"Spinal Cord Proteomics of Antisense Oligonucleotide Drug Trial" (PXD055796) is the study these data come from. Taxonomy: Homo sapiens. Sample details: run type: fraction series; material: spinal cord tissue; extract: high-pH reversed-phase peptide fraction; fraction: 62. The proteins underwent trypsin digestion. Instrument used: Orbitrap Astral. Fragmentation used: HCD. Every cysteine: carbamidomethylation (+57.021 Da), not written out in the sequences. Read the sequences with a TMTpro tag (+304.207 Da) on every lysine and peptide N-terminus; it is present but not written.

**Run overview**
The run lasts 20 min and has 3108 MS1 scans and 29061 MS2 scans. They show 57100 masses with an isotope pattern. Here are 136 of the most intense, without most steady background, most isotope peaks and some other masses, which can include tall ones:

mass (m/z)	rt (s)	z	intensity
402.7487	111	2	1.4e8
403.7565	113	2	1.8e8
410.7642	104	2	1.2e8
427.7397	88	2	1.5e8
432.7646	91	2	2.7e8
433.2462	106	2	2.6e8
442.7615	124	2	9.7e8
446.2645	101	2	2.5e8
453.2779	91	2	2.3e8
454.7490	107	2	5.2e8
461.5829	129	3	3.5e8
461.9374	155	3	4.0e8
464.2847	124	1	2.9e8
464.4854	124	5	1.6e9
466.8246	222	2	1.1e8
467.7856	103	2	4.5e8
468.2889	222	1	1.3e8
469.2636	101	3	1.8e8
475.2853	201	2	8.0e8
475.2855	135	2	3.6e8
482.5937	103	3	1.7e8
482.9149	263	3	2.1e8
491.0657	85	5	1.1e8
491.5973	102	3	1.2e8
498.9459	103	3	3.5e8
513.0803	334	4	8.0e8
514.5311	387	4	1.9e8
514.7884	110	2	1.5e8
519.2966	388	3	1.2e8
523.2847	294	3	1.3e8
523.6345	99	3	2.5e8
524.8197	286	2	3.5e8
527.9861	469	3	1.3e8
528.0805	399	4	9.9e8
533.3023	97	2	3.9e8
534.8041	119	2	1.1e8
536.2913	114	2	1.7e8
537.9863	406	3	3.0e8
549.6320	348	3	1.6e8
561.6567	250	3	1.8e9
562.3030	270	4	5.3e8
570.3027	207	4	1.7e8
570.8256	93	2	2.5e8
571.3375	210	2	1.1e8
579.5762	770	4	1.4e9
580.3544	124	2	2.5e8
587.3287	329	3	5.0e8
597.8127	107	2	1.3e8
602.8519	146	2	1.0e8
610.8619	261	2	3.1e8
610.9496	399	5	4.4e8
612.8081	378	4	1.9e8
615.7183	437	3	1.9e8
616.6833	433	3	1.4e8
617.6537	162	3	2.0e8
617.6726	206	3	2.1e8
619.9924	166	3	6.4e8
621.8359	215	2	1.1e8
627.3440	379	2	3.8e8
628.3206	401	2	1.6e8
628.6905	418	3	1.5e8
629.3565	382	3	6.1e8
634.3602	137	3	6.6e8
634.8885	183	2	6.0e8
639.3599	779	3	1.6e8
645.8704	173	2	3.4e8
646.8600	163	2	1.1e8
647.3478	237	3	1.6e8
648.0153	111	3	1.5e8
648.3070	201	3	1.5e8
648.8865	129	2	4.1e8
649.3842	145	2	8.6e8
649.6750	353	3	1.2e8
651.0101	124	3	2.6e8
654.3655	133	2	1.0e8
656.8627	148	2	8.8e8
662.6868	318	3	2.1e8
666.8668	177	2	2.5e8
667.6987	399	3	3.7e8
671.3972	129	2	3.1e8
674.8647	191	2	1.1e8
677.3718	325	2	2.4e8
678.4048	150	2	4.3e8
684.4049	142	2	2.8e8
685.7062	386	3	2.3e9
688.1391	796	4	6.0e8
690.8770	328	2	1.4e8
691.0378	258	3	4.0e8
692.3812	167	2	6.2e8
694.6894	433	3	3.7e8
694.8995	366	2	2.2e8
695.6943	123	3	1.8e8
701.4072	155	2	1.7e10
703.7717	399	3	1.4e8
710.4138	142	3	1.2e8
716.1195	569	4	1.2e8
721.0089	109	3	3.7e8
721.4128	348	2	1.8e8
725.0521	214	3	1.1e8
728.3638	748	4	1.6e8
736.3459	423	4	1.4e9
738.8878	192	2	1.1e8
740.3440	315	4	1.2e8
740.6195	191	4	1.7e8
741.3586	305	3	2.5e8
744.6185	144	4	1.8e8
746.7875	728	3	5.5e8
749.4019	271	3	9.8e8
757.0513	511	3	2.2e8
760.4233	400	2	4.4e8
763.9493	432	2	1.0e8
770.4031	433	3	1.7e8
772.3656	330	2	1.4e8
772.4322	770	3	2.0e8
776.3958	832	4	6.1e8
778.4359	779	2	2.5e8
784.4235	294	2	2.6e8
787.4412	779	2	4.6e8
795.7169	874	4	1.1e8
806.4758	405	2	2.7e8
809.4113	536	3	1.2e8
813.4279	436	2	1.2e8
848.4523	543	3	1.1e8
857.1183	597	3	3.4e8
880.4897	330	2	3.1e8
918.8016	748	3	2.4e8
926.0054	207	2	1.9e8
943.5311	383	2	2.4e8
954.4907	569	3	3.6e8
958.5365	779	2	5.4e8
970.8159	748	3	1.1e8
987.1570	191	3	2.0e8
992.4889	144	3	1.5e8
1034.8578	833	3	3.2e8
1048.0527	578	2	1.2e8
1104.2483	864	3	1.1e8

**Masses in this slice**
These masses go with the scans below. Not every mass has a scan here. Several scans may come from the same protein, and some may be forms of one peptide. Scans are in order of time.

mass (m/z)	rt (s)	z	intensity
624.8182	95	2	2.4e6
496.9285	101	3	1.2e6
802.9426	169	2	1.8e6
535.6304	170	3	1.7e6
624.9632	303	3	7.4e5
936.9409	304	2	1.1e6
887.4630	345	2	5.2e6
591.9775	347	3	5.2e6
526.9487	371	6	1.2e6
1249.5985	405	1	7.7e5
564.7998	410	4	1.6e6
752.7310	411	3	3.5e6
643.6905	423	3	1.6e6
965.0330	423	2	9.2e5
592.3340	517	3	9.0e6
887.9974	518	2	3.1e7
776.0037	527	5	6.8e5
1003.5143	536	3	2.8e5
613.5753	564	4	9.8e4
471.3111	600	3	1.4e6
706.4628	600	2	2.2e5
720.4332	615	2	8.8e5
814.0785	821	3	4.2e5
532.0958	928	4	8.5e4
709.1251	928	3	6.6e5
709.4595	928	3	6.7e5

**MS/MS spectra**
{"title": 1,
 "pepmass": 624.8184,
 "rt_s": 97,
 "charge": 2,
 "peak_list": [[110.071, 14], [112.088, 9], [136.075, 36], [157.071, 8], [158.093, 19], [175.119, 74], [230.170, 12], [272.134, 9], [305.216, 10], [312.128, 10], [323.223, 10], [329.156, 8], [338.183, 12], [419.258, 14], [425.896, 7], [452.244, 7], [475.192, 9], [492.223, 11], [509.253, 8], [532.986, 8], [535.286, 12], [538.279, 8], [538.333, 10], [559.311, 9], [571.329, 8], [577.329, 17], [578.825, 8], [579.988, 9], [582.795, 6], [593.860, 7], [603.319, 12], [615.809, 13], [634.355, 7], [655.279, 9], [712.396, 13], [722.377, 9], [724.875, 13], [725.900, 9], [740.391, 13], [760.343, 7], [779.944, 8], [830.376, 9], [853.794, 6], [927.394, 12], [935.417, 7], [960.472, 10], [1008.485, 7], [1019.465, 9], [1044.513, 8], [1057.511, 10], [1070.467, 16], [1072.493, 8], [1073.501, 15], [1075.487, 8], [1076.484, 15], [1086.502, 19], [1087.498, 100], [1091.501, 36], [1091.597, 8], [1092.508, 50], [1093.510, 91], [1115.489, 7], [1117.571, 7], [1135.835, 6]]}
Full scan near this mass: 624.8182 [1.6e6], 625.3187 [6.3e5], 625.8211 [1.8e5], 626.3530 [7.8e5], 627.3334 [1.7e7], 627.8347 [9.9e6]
Peptide call: NASYYGNR
ID confidence: 0.99
Could also be: none
Source protein: DnaJ homolog subfamily C member 7 (DNAJC7, Q99615)
Fragment ions: 112.088: imm(R-NH3); 136.075: imm(Y); 158.093: y1-NH3; 175.119: y1; 272.134: y2-NH3; 305.216: tag ion; 329.156: y3-NH3; 419.258: b1; 492.223: y4-NH3; 509.253: y4; 559.311: b3-H2O; 577.329: b3; 615.809: p-H2O^2; 655.279: y5-NH3; 712.396: a4; 722.377: b4-H2O; 740.391: b4; 830.376: y7; 960.472: b6

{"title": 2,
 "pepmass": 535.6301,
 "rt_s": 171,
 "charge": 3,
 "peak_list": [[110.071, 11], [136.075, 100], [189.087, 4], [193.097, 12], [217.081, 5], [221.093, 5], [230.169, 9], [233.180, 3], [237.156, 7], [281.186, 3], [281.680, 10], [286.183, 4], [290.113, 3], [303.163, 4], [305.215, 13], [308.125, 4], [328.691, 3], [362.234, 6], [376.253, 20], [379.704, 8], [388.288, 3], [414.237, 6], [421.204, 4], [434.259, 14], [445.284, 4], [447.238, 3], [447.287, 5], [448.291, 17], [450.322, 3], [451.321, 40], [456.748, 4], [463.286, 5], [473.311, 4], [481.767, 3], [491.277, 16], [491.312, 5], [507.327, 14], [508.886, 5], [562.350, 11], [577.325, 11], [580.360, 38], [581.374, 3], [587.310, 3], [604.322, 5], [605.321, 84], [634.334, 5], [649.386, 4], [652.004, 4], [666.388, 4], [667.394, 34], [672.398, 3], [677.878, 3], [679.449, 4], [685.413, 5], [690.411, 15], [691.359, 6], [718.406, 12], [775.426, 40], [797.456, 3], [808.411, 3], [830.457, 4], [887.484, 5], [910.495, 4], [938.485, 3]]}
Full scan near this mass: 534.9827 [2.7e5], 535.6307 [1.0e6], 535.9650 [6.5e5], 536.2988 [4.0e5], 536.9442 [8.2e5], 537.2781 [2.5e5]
Peptide call: GENIGYSEK
ID confidence: 0.99
Could also be: none
Source protein: Sodium/potassium-transporting ATPase subunit beta-1 (ATP1B1, P05026)
Fragment ions: 136.075: imm(Y); 189.087: int(SE-CO); 193.097: int(GY-CO); 217.081: int(SE); 221.093: int(GY); 281.680: y2-H2O^2; 290.113: int(GYS-H2O); 305.215: tag ion; 308.125: int(GYS); 362.234: b1; 421.204: int(IGYS); 451.321: y1; 463.286: a2; 491.277: b2; 562.350: y2-H2O; 577.325: a3; 580.360: y2; 587.310: b3-H2O; 605.321: b3; 649.386: y3-H2O; 667.394: y3; 690.411: a4; 718.406: b4; 775.426: b5; 830.457: y4; 887.484: y5; 910.495: a6; 938.485: b6

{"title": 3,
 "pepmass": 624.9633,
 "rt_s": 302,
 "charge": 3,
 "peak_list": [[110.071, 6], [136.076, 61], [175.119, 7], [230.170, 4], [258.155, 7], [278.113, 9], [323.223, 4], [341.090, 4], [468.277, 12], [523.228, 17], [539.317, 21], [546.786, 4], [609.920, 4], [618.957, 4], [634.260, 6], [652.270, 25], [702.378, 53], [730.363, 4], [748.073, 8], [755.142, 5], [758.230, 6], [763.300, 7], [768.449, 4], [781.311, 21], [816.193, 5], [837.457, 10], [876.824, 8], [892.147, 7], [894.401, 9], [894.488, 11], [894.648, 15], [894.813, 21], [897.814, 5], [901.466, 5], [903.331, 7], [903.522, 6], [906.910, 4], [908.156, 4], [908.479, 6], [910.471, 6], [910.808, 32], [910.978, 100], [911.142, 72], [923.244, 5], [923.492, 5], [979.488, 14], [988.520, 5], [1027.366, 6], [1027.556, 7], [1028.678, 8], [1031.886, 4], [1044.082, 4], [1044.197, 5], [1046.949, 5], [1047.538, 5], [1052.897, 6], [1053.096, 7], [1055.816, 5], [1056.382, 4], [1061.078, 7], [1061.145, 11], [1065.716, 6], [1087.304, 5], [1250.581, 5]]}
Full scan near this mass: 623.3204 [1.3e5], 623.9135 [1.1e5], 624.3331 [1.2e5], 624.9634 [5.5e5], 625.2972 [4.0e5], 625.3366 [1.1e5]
Peptide call: YAYYNLEESCTR
ID confidence: 0.99
Could also be: none
Source protein: Complement C3 (C3, P01024)
Fragment ions: 136.076: imm(Y); 175.119: y1; 258.155: y2-H2O; 468.277: b1; 523.228: y4; 539.317: b2; 618.957: p-H2O^3; 634.260: y5-H2O; 652.270: y5; 702.378: b3; 763.300: y6-H2O; 781.311: y6; 894.401: y7; 979.488: b5

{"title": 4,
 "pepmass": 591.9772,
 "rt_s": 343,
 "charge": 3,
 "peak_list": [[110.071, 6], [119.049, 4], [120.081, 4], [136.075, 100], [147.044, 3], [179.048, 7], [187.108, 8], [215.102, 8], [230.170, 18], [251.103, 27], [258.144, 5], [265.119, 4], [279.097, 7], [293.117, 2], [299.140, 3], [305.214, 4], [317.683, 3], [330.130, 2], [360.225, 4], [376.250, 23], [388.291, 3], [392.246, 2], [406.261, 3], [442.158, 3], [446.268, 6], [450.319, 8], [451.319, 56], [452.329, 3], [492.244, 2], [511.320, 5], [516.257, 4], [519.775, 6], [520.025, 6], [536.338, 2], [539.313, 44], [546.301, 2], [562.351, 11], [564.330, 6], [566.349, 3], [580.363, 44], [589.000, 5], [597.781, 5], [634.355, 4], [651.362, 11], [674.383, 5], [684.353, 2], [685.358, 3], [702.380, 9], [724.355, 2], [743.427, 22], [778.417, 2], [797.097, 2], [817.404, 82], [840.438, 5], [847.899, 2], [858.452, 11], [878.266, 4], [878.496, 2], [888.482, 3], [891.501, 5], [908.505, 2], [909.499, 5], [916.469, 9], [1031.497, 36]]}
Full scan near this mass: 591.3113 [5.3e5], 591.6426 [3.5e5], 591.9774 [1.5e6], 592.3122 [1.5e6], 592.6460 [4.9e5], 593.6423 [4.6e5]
Peptide call: AYYDVDYEK
ID confidence: 0.99
Could also be: none
Source protein: Protein disulfide-isomerase A3 (PDIA3, P30101)
Fragment ions: 136.075: imm(Y); 187.108: int(DV-CO); 215.102: int(DV); 251.103: int(YD-CO); 279.097: int(YD); 305.214: tag ion; 330.130: int(DVD); 376.250: b1; 442.158: int(YYD); 451.319: y1; 511.320: a2; 539.313: b2; 562.351: y2-H2O; 580.363: y2; 674.383: a3; 702.380: b3; 743.427: y3; 817.404: b4; 840.438: y4-H2O; 858.452: y4; 888.482: a5; 916.469: b5; 1031.497: b6

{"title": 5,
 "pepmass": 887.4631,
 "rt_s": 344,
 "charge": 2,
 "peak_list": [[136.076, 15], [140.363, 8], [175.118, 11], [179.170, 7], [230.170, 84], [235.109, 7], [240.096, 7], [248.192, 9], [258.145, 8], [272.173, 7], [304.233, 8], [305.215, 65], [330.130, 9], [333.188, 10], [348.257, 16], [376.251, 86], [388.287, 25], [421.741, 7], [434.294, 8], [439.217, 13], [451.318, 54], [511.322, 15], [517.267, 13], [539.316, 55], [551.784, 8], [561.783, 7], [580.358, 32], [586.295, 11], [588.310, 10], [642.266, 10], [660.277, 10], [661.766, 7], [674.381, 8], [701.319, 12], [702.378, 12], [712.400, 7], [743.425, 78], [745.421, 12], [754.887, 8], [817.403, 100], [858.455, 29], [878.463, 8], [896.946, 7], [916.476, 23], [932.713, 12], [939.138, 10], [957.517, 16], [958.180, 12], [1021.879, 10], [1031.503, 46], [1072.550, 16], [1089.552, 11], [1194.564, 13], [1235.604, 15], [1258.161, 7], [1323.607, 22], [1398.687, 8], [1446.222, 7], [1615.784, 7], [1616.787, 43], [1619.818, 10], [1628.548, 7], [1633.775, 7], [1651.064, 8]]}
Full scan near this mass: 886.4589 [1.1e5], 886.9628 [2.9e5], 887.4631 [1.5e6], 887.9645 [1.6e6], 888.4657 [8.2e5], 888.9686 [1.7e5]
The same neutral mass as scan 4, in a different charge state and at about the same time. The peaks in common include scan 4's b3, b4, b5, b6, y1, y2, y3 and y4.
Peptide call: AYYDVDYEK
ID confidence: 0.99
Could also be: none
Source protein: Protein disulfide-isomerase A3 (PDIA3, P30101)
Fragment ions: 136.076: imm(Y); 305.215: tag ion; 330.130: int(DVD); 348.257: a1; 376.251: b1; 434.294: y1-NH3; 451.318: y1; 511.322: a2; 539.316: b2; 580.358: y2; 674.381: a3; 702.378: b3; 743.425: y3; 817.403: b4; 858.455: y4; 878.463: p-H2O^2; 916.476: b5; 957.517: y5; 1031.503: b6; 1072.550: y6; 1194.564: b7; 1235.604: y7; 1323.607: b8; 1398.687: y8

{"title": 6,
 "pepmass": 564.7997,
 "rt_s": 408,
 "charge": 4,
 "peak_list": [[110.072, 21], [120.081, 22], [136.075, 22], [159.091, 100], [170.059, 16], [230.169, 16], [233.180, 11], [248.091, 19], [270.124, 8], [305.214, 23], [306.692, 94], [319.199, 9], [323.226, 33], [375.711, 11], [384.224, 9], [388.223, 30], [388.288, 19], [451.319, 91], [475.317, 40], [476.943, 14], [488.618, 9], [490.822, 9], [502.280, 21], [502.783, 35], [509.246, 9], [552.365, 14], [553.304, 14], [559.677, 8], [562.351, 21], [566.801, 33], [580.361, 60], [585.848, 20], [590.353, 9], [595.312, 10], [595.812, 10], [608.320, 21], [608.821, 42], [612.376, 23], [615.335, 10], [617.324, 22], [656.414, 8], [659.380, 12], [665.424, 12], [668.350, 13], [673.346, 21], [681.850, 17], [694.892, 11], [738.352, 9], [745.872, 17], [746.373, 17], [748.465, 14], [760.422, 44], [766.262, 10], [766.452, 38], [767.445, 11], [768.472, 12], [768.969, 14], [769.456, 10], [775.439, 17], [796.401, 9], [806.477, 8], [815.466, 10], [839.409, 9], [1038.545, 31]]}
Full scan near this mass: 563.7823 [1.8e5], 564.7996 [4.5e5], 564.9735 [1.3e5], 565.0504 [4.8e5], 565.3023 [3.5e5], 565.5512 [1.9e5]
Peptide call: AVHYLDETEQWEK
ID confidence: 0.99
Could also be: none
Source protein: Complement C3 (C3, P01024)
Fragment ions: 110.072: imm(H); 136.075: imm(Y); 159.091: imm(W); 305.214: tag ion; 306.692: b3^2; 388.223: b4^2; 451.319: y1; 475.317: b2; 502.280: b6^2; 562.351: y2-H2O; 566.801: b7^2; 580.361: y2; 608.320: b8-H2O^2; 612.376: b3; 617.324: b8^2; 681.850: b9^2; 745.872: b10^2; 746.373: b10^2+i; 775.439: b4

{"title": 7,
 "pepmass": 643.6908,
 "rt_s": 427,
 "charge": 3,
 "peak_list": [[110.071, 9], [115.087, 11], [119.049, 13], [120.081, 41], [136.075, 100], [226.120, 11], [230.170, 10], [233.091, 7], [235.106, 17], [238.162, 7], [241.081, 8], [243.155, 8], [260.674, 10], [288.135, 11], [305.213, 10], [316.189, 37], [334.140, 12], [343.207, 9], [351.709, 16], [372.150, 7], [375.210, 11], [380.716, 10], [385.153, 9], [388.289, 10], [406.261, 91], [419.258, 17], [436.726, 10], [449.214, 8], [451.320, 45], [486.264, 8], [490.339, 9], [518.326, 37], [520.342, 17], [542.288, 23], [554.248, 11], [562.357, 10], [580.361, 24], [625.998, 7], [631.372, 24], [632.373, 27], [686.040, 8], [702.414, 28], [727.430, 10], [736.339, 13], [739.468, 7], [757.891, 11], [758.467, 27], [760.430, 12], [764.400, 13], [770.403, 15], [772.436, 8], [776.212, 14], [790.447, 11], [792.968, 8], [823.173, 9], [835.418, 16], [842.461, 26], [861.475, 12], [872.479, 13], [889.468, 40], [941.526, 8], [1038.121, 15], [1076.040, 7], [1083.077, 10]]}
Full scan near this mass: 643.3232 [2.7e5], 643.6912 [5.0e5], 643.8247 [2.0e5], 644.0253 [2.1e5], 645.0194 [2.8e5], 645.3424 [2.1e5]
Peptide call: NVNQEVVDFEK
ID confidence: 0.99
Could also be: none
Source protein: Protein HTATIP2 (HTATIP2, Q9BUP3)
Fragment ions: 120.081: imm(F); 305.213: tag ion; 372.150: int(NQE); 419.258: b1; 451.320: y1; 490.339: a2; 518.326: b2; 562.357: y2-H2O; 580.361: y2; 632.373: b3; 727.430: y3; 760.430: b4; 842.461: y4; 861.475: a5; 889.468: b5; 941.526: y5

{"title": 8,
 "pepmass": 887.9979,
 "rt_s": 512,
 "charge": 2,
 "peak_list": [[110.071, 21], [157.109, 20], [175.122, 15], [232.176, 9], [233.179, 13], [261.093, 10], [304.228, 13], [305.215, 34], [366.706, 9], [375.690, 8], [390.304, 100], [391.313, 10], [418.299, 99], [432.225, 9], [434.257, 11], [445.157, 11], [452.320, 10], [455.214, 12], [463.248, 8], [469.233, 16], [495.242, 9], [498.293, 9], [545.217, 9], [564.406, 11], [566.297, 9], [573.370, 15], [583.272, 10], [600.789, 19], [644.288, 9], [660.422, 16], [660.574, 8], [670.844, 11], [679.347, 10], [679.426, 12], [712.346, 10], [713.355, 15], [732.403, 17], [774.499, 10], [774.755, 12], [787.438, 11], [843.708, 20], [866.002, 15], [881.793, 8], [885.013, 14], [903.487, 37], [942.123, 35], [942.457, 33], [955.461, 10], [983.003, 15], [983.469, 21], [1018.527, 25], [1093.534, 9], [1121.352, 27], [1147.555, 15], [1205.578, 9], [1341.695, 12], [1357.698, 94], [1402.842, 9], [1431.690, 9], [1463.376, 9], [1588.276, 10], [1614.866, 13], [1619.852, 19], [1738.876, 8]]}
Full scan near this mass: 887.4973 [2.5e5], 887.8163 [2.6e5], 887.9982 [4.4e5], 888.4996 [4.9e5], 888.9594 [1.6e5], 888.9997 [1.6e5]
Peptide call: IPIEDGSGEVVLSR
ID confidence: 0.90
Could also be: none
Source protein: Complement C3 (C3, P01024)
Fragment ions: 157.109: y1-H2O; 175.122: y1; 305.215: tag ion; 390.304: a1; 418.299: b1; 455.214: int(PIED); 573.370: y5; 670.844: y13-NH3^2; 679.347: y13^2; 903.487: y9; 1018.527: y10; 1147.555: y11; 1357.698: y13

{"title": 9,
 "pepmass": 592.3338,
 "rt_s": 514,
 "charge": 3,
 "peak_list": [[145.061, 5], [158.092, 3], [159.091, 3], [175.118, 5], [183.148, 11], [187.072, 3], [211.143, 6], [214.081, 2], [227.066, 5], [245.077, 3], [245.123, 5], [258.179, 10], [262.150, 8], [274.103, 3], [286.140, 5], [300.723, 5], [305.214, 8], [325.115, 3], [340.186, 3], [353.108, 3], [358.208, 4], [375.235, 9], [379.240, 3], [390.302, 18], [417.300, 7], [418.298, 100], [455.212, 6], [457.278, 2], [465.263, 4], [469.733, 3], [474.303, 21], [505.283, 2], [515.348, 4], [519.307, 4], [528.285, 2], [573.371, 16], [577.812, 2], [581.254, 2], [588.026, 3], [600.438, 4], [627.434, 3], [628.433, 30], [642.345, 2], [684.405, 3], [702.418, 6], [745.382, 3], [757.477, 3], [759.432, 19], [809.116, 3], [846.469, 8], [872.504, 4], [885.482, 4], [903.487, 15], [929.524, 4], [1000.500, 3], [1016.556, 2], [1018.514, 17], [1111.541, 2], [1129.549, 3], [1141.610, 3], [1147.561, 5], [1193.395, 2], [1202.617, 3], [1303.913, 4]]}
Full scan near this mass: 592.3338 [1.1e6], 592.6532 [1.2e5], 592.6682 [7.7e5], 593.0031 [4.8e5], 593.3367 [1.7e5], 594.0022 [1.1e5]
Same neutral mass as scan 8, in a different charge state and at about the same time. Recurring here: scan 8's b1, y1, y5, y9, y10 and y11.
Peptide call: IPIEDGSGEVVLSR
ID confidence: 0.99
Could also be: none
Source protein: Complement C3 (C3, P01024)
Fragment ions: 145.061: int(GS); 158.092: y1-NH3; 175.118: y1; 183.148: int(PI-CO); 187.072: int(GE); 211.143: int(PI); 227.066: int(ED-H2O); 245.077: int(ED); 245.123: y2-NH3; 262.150: y2; 274.103: int(SGE); 286.140: int(GEV); 305.214: tag ion; 340.186: int(PIE); 358.208: y3-NH3; 375.235: y3; 390.302: a1; 418.298: b1; 455.212: int(PIED); 457.278: y4-NH3; 474.303: y4; 515.348: b2; 573.371: y5; 600.438: a3; 628.433: b3; 684.405: y6-H2O; 702.418: y6; 757.477: b4; 759.432: y7; 846.469: y8; 872.504: b5; 885.482: y9-H2O; 903.487: y9; 929.524: b6; 1000.500: y10-H2O; 1016.556: b7; 1018.514: y10; 1129.549: y11-H2O; 1147.561: y11; 1202.617: b9

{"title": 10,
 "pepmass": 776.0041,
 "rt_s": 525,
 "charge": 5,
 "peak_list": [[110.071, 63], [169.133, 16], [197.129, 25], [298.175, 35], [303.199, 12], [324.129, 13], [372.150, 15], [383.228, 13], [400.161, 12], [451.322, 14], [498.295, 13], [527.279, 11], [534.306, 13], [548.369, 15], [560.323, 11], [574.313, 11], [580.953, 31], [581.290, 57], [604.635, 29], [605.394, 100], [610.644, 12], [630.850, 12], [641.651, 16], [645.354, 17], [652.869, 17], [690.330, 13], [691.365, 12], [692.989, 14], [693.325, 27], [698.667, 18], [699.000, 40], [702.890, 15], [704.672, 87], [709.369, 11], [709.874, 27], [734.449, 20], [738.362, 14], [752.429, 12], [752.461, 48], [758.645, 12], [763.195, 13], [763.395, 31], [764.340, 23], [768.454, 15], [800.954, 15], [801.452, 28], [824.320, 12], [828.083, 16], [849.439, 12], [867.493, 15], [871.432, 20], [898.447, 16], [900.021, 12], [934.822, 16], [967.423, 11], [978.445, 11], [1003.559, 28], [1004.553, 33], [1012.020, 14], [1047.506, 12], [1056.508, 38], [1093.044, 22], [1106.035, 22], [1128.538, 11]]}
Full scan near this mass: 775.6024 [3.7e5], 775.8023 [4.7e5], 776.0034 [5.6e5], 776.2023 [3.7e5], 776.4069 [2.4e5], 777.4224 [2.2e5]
Peptide call: LESEETM[Oxidation]VLEAHDAQGDVPVTVTVHDFPGK via the M+1 peak
ID confidence: 0.70
Could also be: other (0.30)
Source protein: Complement C3 (C3, P01024), if the peptide is right
Fragment ions: 110.071: imm(H); 298.175: int(PVT); 303.199: y3^2; 324.129: int(AHD); 372.150: int(DAQG); 400.161: int(HDF); 451.322: y1; 498.295: int(PVTVT); 534.306: y12^3; 605.394: y3; 702.890: y10^2; 734.449: y4-H2O; 752.429: y11^2; 752.461: y4; 800.954: y12^2; 801.452: y12^2+i; 867.493: y5; 1004.553: y6

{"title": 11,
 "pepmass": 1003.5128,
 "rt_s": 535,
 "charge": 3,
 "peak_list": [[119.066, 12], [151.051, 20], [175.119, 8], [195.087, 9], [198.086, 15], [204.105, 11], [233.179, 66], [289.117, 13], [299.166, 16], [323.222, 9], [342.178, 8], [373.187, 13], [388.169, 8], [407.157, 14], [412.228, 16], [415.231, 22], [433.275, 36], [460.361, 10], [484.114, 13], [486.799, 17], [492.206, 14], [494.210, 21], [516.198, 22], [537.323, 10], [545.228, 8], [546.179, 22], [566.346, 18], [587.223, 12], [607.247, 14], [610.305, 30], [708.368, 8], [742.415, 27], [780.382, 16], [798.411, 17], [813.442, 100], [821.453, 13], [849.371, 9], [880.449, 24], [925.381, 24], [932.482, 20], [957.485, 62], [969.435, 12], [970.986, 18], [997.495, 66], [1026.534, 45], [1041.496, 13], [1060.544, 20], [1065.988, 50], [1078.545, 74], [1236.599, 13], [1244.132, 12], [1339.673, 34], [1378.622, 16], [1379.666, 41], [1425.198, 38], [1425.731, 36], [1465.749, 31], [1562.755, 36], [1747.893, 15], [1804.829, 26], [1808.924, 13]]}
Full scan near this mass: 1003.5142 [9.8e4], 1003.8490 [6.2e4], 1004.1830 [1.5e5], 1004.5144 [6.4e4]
Peptide call: QMAYENLNDKDQELGEYLAR
ID confidence: 0.90
Could also be: none
Source protein: Secretogranin-2 (SCG2, P13521)
Fragment ions: 175.119: y1; 342.178: int(NLN); 407.157: int(YEN); 433.275: b1; 708.368: y6; 798.411: b4; 813.442: y11^2; 821.453: y7; 932.482: y8-H2O; 957.485: b11-NH3^2; 997.495: p-H2O^3; 1041.496: b6; 1060.544: y9-H2O; 1078.545: y9; 1244.132: b16^2

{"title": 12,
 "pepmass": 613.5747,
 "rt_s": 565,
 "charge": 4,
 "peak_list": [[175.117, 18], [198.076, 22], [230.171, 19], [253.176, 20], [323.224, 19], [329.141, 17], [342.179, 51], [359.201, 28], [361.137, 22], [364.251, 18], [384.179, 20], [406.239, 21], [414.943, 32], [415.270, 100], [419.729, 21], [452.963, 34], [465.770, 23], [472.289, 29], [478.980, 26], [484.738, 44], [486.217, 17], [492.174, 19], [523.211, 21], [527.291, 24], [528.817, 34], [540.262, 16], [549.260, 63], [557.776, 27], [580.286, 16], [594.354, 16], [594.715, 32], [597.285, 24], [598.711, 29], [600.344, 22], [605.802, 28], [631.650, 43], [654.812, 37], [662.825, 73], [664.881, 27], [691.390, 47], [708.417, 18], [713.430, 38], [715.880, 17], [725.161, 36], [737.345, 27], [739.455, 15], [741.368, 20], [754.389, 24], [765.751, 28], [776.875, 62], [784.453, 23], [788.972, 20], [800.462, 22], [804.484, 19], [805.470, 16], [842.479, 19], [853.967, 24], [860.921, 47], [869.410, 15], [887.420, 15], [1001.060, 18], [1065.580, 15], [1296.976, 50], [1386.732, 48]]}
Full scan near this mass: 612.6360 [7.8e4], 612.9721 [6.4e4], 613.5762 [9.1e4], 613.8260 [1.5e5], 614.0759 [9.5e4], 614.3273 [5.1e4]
Peptide call: DAPDHQELNLDVSLQLPSR
ID confidence: 0.99
Could also be: none
Source protein: Complement C3 (C3, P01024)
Fragment ions: 175.117: y1; 342.179: y3-NH3; 359.201: y3; 472.289: y4; 484.738: b6^2; 540.262: b7-H2O^2; 549.260: b7^2; 597.285: b8-NH3^2; 600.344: y5; 605.802: b8^2; 662.825: b9^2; 713.430: y6; 776.875: b11^2; 800.462: y7; 860.921: b13-H2O^2

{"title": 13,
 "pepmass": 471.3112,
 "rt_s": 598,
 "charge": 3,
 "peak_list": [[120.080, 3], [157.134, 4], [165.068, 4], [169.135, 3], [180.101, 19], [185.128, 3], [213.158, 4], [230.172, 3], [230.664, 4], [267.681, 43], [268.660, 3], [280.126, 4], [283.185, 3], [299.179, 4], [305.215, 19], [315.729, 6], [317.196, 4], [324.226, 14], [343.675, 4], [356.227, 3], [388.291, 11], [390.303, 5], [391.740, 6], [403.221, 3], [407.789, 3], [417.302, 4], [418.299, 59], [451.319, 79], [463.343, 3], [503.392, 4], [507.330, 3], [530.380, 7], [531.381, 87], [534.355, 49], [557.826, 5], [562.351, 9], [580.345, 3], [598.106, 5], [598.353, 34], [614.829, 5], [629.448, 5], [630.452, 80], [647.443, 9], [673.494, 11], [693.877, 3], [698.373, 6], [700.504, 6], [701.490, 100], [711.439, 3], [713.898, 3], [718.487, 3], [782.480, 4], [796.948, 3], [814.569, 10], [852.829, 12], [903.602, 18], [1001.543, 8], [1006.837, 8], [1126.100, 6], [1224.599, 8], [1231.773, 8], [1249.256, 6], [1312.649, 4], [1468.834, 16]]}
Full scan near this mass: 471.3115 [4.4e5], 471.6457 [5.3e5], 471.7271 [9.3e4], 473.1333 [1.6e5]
Peptide call: LIVALM[Oxidation]K
ID confidence: 0.95
Could also be: none
Source protein: Annexin A5 (ANXA5, P08758) (or a close relative)
Fragment ions: 157.134: int(AL-CO); 185.128: int(AL); 213.158: int(IV); 305.215: tag ion; 324.226: y3-CH4SO^2; 356.227: y3^2; 390.303: a1; 391.740: y4^2; 418.299: b1; 451.319: y1; 503.392: a2; 531.381: b2; 534.355: y2-CH4SO; 580.345: y2-H2O; 598.353: y2; 630.452: b3; 647.443: y3-CH4SO; 673.494: a4; 701.490: b4; 711.439: y3; 782.480: y4; 814.569: b5

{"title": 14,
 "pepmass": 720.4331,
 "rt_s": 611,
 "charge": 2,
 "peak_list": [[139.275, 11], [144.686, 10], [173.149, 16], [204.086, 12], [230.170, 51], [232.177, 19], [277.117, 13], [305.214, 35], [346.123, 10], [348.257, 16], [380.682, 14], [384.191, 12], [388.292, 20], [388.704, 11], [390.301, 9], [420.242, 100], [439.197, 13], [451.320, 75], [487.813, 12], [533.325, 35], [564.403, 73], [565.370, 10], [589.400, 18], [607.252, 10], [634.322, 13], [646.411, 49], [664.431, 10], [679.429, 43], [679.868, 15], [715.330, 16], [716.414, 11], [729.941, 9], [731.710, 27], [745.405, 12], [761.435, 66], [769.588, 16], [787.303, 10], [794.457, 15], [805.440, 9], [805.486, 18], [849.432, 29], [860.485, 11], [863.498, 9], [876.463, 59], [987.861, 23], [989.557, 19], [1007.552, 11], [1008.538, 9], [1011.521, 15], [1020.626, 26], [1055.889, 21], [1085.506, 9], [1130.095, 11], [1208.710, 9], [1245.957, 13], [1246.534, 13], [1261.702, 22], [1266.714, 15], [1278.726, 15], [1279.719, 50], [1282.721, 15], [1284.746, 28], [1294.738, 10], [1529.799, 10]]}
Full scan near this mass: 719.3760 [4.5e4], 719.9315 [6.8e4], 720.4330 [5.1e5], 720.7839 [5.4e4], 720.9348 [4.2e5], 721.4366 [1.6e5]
Peptide call: DLLDDLK
ID confidence: 0.70
Could also be: DLIDDLK (0.25)
Mass alone cannot separate the I and L versions.
Source protein: Annexin A5 (ANXA5, P08758) (or a close relative)
Fragment ions under the best match: 305.214: tag ion; 420.242: b1; 451.320: y1; 533.325: b2; 564.403: y2; 646.411: b3; 679.429: y3; 761.435: b4; 794.457: y4; 876.463: b5; 1020.626: y6

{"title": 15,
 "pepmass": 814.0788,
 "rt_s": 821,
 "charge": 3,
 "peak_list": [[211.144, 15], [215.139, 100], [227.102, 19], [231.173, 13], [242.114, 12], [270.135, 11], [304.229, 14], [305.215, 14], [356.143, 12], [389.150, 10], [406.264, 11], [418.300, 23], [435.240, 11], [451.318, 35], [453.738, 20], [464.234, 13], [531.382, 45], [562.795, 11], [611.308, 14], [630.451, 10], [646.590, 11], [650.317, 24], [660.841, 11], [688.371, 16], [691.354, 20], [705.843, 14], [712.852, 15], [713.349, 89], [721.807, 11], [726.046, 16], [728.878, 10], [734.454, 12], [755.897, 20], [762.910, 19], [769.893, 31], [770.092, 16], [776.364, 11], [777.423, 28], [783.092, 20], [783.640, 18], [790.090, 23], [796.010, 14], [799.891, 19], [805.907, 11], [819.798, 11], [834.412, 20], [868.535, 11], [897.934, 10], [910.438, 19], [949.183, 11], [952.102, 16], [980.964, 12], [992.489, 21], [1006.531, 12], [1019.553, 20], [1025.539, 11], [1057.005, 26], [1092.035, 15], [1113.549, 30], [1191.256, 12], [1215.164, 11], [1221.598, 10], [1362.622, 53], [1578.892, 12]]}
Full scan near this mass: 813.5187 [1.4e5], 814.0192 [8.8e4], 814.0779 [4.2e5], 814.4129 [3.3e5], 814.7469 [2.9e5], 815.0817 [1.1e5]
Peptide call: TFSHELSDFGLESTAGEIPV
ID confidence: 0.99
Could also be: none
Source protein: Protein disulfide-isomerase A3 (PDIA3, P30101)
Fragment ions: 215.139: y2; 305.215: tag ion; 406.264: b1; 453.738: b5^2; 611.308: b8^2; 713.349: b10^2; 769.893: b11^2; 777.423: b4; 834.412: b12^2; 992.489: b16^2; 1019.553: b6; 1057.005: b17^2; 1113.549: b18^2; 1221.598: b8

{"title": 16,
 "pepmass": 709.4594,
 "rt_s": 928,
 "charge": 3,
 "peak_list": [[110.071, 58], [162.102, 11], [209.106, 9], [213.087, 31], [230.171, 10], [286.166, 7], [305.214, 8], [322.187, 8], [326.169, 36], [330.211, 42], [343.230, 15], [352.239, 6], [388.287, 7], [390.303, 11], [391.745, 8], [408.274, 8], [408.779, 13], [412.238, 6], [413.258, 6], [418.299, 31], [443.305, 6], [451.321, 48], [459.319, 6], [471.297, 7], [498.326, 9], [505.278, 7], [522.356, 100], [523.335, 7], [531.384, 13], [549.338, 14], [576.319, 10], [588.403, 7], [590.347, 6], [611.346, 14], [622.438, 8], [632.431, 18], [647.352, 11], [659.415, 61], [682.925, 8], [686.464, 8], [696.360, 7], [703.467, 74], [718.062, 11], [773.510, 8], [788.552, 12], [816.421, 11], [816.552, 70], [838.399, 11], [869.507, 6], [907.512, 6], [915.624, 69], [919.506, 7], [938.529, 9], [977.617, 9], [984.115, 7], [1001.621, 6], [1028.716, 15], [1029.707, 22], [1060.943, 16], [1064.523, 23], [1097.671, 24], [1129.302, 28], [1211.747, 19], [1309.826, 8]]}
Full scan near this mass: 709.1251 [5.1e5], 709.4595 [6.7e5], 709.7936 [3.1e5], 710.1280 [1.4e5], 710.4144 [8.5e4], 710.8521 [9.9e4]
Peptide call: LLTALVLPDLLHAK via the M+1 peak
ID confidence: 0.99
Could also be: none
Source protein: Diacylglycerol kinase theta (DGKQ, P52824)
Fragment ions: 110.071: imm(H); 209.106: int(HA); 213.087: int(PD); 305.214: tag ion; 322.187: int(LHA); 326.169: int(LPD); 330.211: y3^2; 390.303: a1; 418.299: b1; 451.321: y1; 522.356: y2; 531.384: b2; 549.338: y7^2; 576.319: int(PDLLH); 632.431: b3; 647.352: int(PDLLHA); 659.415: y3; 703.467: b4; 816.552: b5; 915.624: b6; 1028.716: b7; 1097.671: y7; 1309.826: y9

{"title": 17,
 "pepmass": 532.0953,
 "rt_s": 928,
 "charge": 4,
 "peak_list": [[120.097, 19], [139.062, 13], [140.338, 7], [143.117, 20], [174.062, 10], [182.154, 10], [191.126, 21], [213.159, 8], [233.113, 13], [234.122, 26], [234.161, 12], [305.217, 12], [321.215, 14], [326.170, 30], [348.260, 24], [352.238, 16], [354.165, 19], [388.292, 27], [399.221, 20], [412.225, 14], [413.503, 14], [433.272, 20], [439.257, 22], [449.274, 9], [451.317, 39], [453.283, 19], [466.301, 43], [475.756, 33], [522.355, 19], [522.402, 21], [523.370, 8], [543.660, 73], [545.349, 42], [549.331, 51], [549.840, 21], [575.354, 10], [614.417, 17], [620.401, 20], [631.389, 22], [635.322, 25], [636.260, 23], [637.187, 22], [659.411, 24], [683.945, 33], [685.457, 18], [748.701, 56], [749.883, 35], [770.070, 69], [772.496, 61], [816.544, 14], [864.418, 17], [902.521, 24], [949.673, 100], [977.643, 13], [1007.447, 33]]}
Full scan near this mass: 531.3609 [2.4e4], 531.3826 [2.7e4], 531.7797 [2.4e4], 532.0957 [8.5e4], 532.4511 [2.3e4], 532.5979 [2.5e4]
Peptide call: LLTALVLPDLLHAK
ID confidence: 0.90
Could also be: none
Source protein: Diacylglycerol kinase theta (DGKQ, P52824)
Fragment ions: 451.317: y1; 522.355: y2; 549.331: y7^2; 614.417: b3-H2O; 659.411: y3; 685.457: b4-H2O; 772.496: y4; 816.544: b5

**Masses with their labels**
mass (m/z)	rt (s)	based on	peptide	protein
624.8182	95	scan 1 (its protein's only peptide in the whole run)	NASYYGNR	DNAJC7 (rests on one peptide)
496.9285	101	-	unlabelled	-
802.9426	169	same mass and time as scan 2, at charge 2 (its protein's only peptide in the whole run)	GENIGYSEK	ATP1B1 (rests on one peptide)
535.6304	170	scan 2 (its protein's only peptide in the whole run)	GENIGYSEK	ATP1B1 (rests on one peptide)
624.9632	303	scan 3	YAYYNLEESCTR	C3
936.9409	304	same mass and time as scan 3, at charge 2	YAYYNLEESCTR	C3
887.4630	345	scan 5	AYYDVDYEK	PDIA3
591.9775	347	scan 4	AYYDVDYEK	PDIA3
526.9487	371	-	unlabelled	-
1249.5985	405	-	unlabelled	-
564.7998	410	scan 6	AVHYLDETEQWEK	C3
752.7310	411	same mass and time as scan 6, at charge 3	AVHYLDETEQWEK	C3
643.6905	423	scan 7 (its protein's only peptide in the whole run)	NVNQEVVDFEK	HTATIP2 (rests on one peptide)
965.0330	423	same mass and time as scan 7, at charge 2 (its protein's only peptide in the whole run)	NVNQEVVDFEK	HTATIP2 (rests on one peptide)
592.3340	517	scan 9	IPIEDGSGEVVLSR	C3
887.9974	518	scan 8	IPIEDGSGEVVLSR	C3
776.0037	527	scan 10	LESEETM[Oxidation]VLEAHDAQGDVPVTVTVHDFPGK via the M+1 peak (uncertain)	C3, if the peptide is right
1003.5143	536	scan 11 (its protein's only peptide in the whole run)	QMAYENLNDKDQELGEYLAR	SCG2 (rests on one peptide)
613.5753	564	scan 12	DAPDHQELNLDVSLQLPSR	C3
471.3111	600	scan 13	LIVALM[Oxidation]K	ANXA5 (or a close relative)
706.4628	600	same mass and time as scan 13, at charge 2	LIVALM[Oxidation]K	ANXA5 (or a close relative)
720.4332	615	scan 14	DLLDDLK (I or L uncertain)	ANXA5 (or a close relative)
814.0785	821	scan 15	TFSHELSDFGLESTAGEIPV	PDIA3
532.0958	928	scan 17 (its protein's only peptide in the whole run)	LLTALVLPDLLHAK	DGKQ (rests on one peptide)
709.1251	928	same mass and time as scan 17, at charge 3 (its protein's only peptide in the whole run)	LLTALVLPDLLHAK	DGKQ (rests on one peptide)
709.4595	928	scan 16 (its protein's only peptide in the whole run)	LLTALVLPDLLHAK via the M+1 peak	DGKQ (rests on one peptide)

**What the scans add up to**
- Scans 3, 6, 8, 9 and 12: 4 peptides of Complement C3 (C3, P01024). These scans cover residues 291-304, 1024-1036, 1285-1303 and 1480-1491 of its 1663 residues. Scan 10 may belong here too.
- Scans 4, 5 and 15: 2 peptides of Protein disulfide-isomerase A3 (PDIA3, P30101). These scans cover residues 263-271 and 306-325 of its 505 residues.
- Scans 13 and 14: 2 peptides of Annexin A5 (ANXA5, P08758). These scans cover residues 64-70 and 80-86 of its 320 residues. Each could also come from a close relative.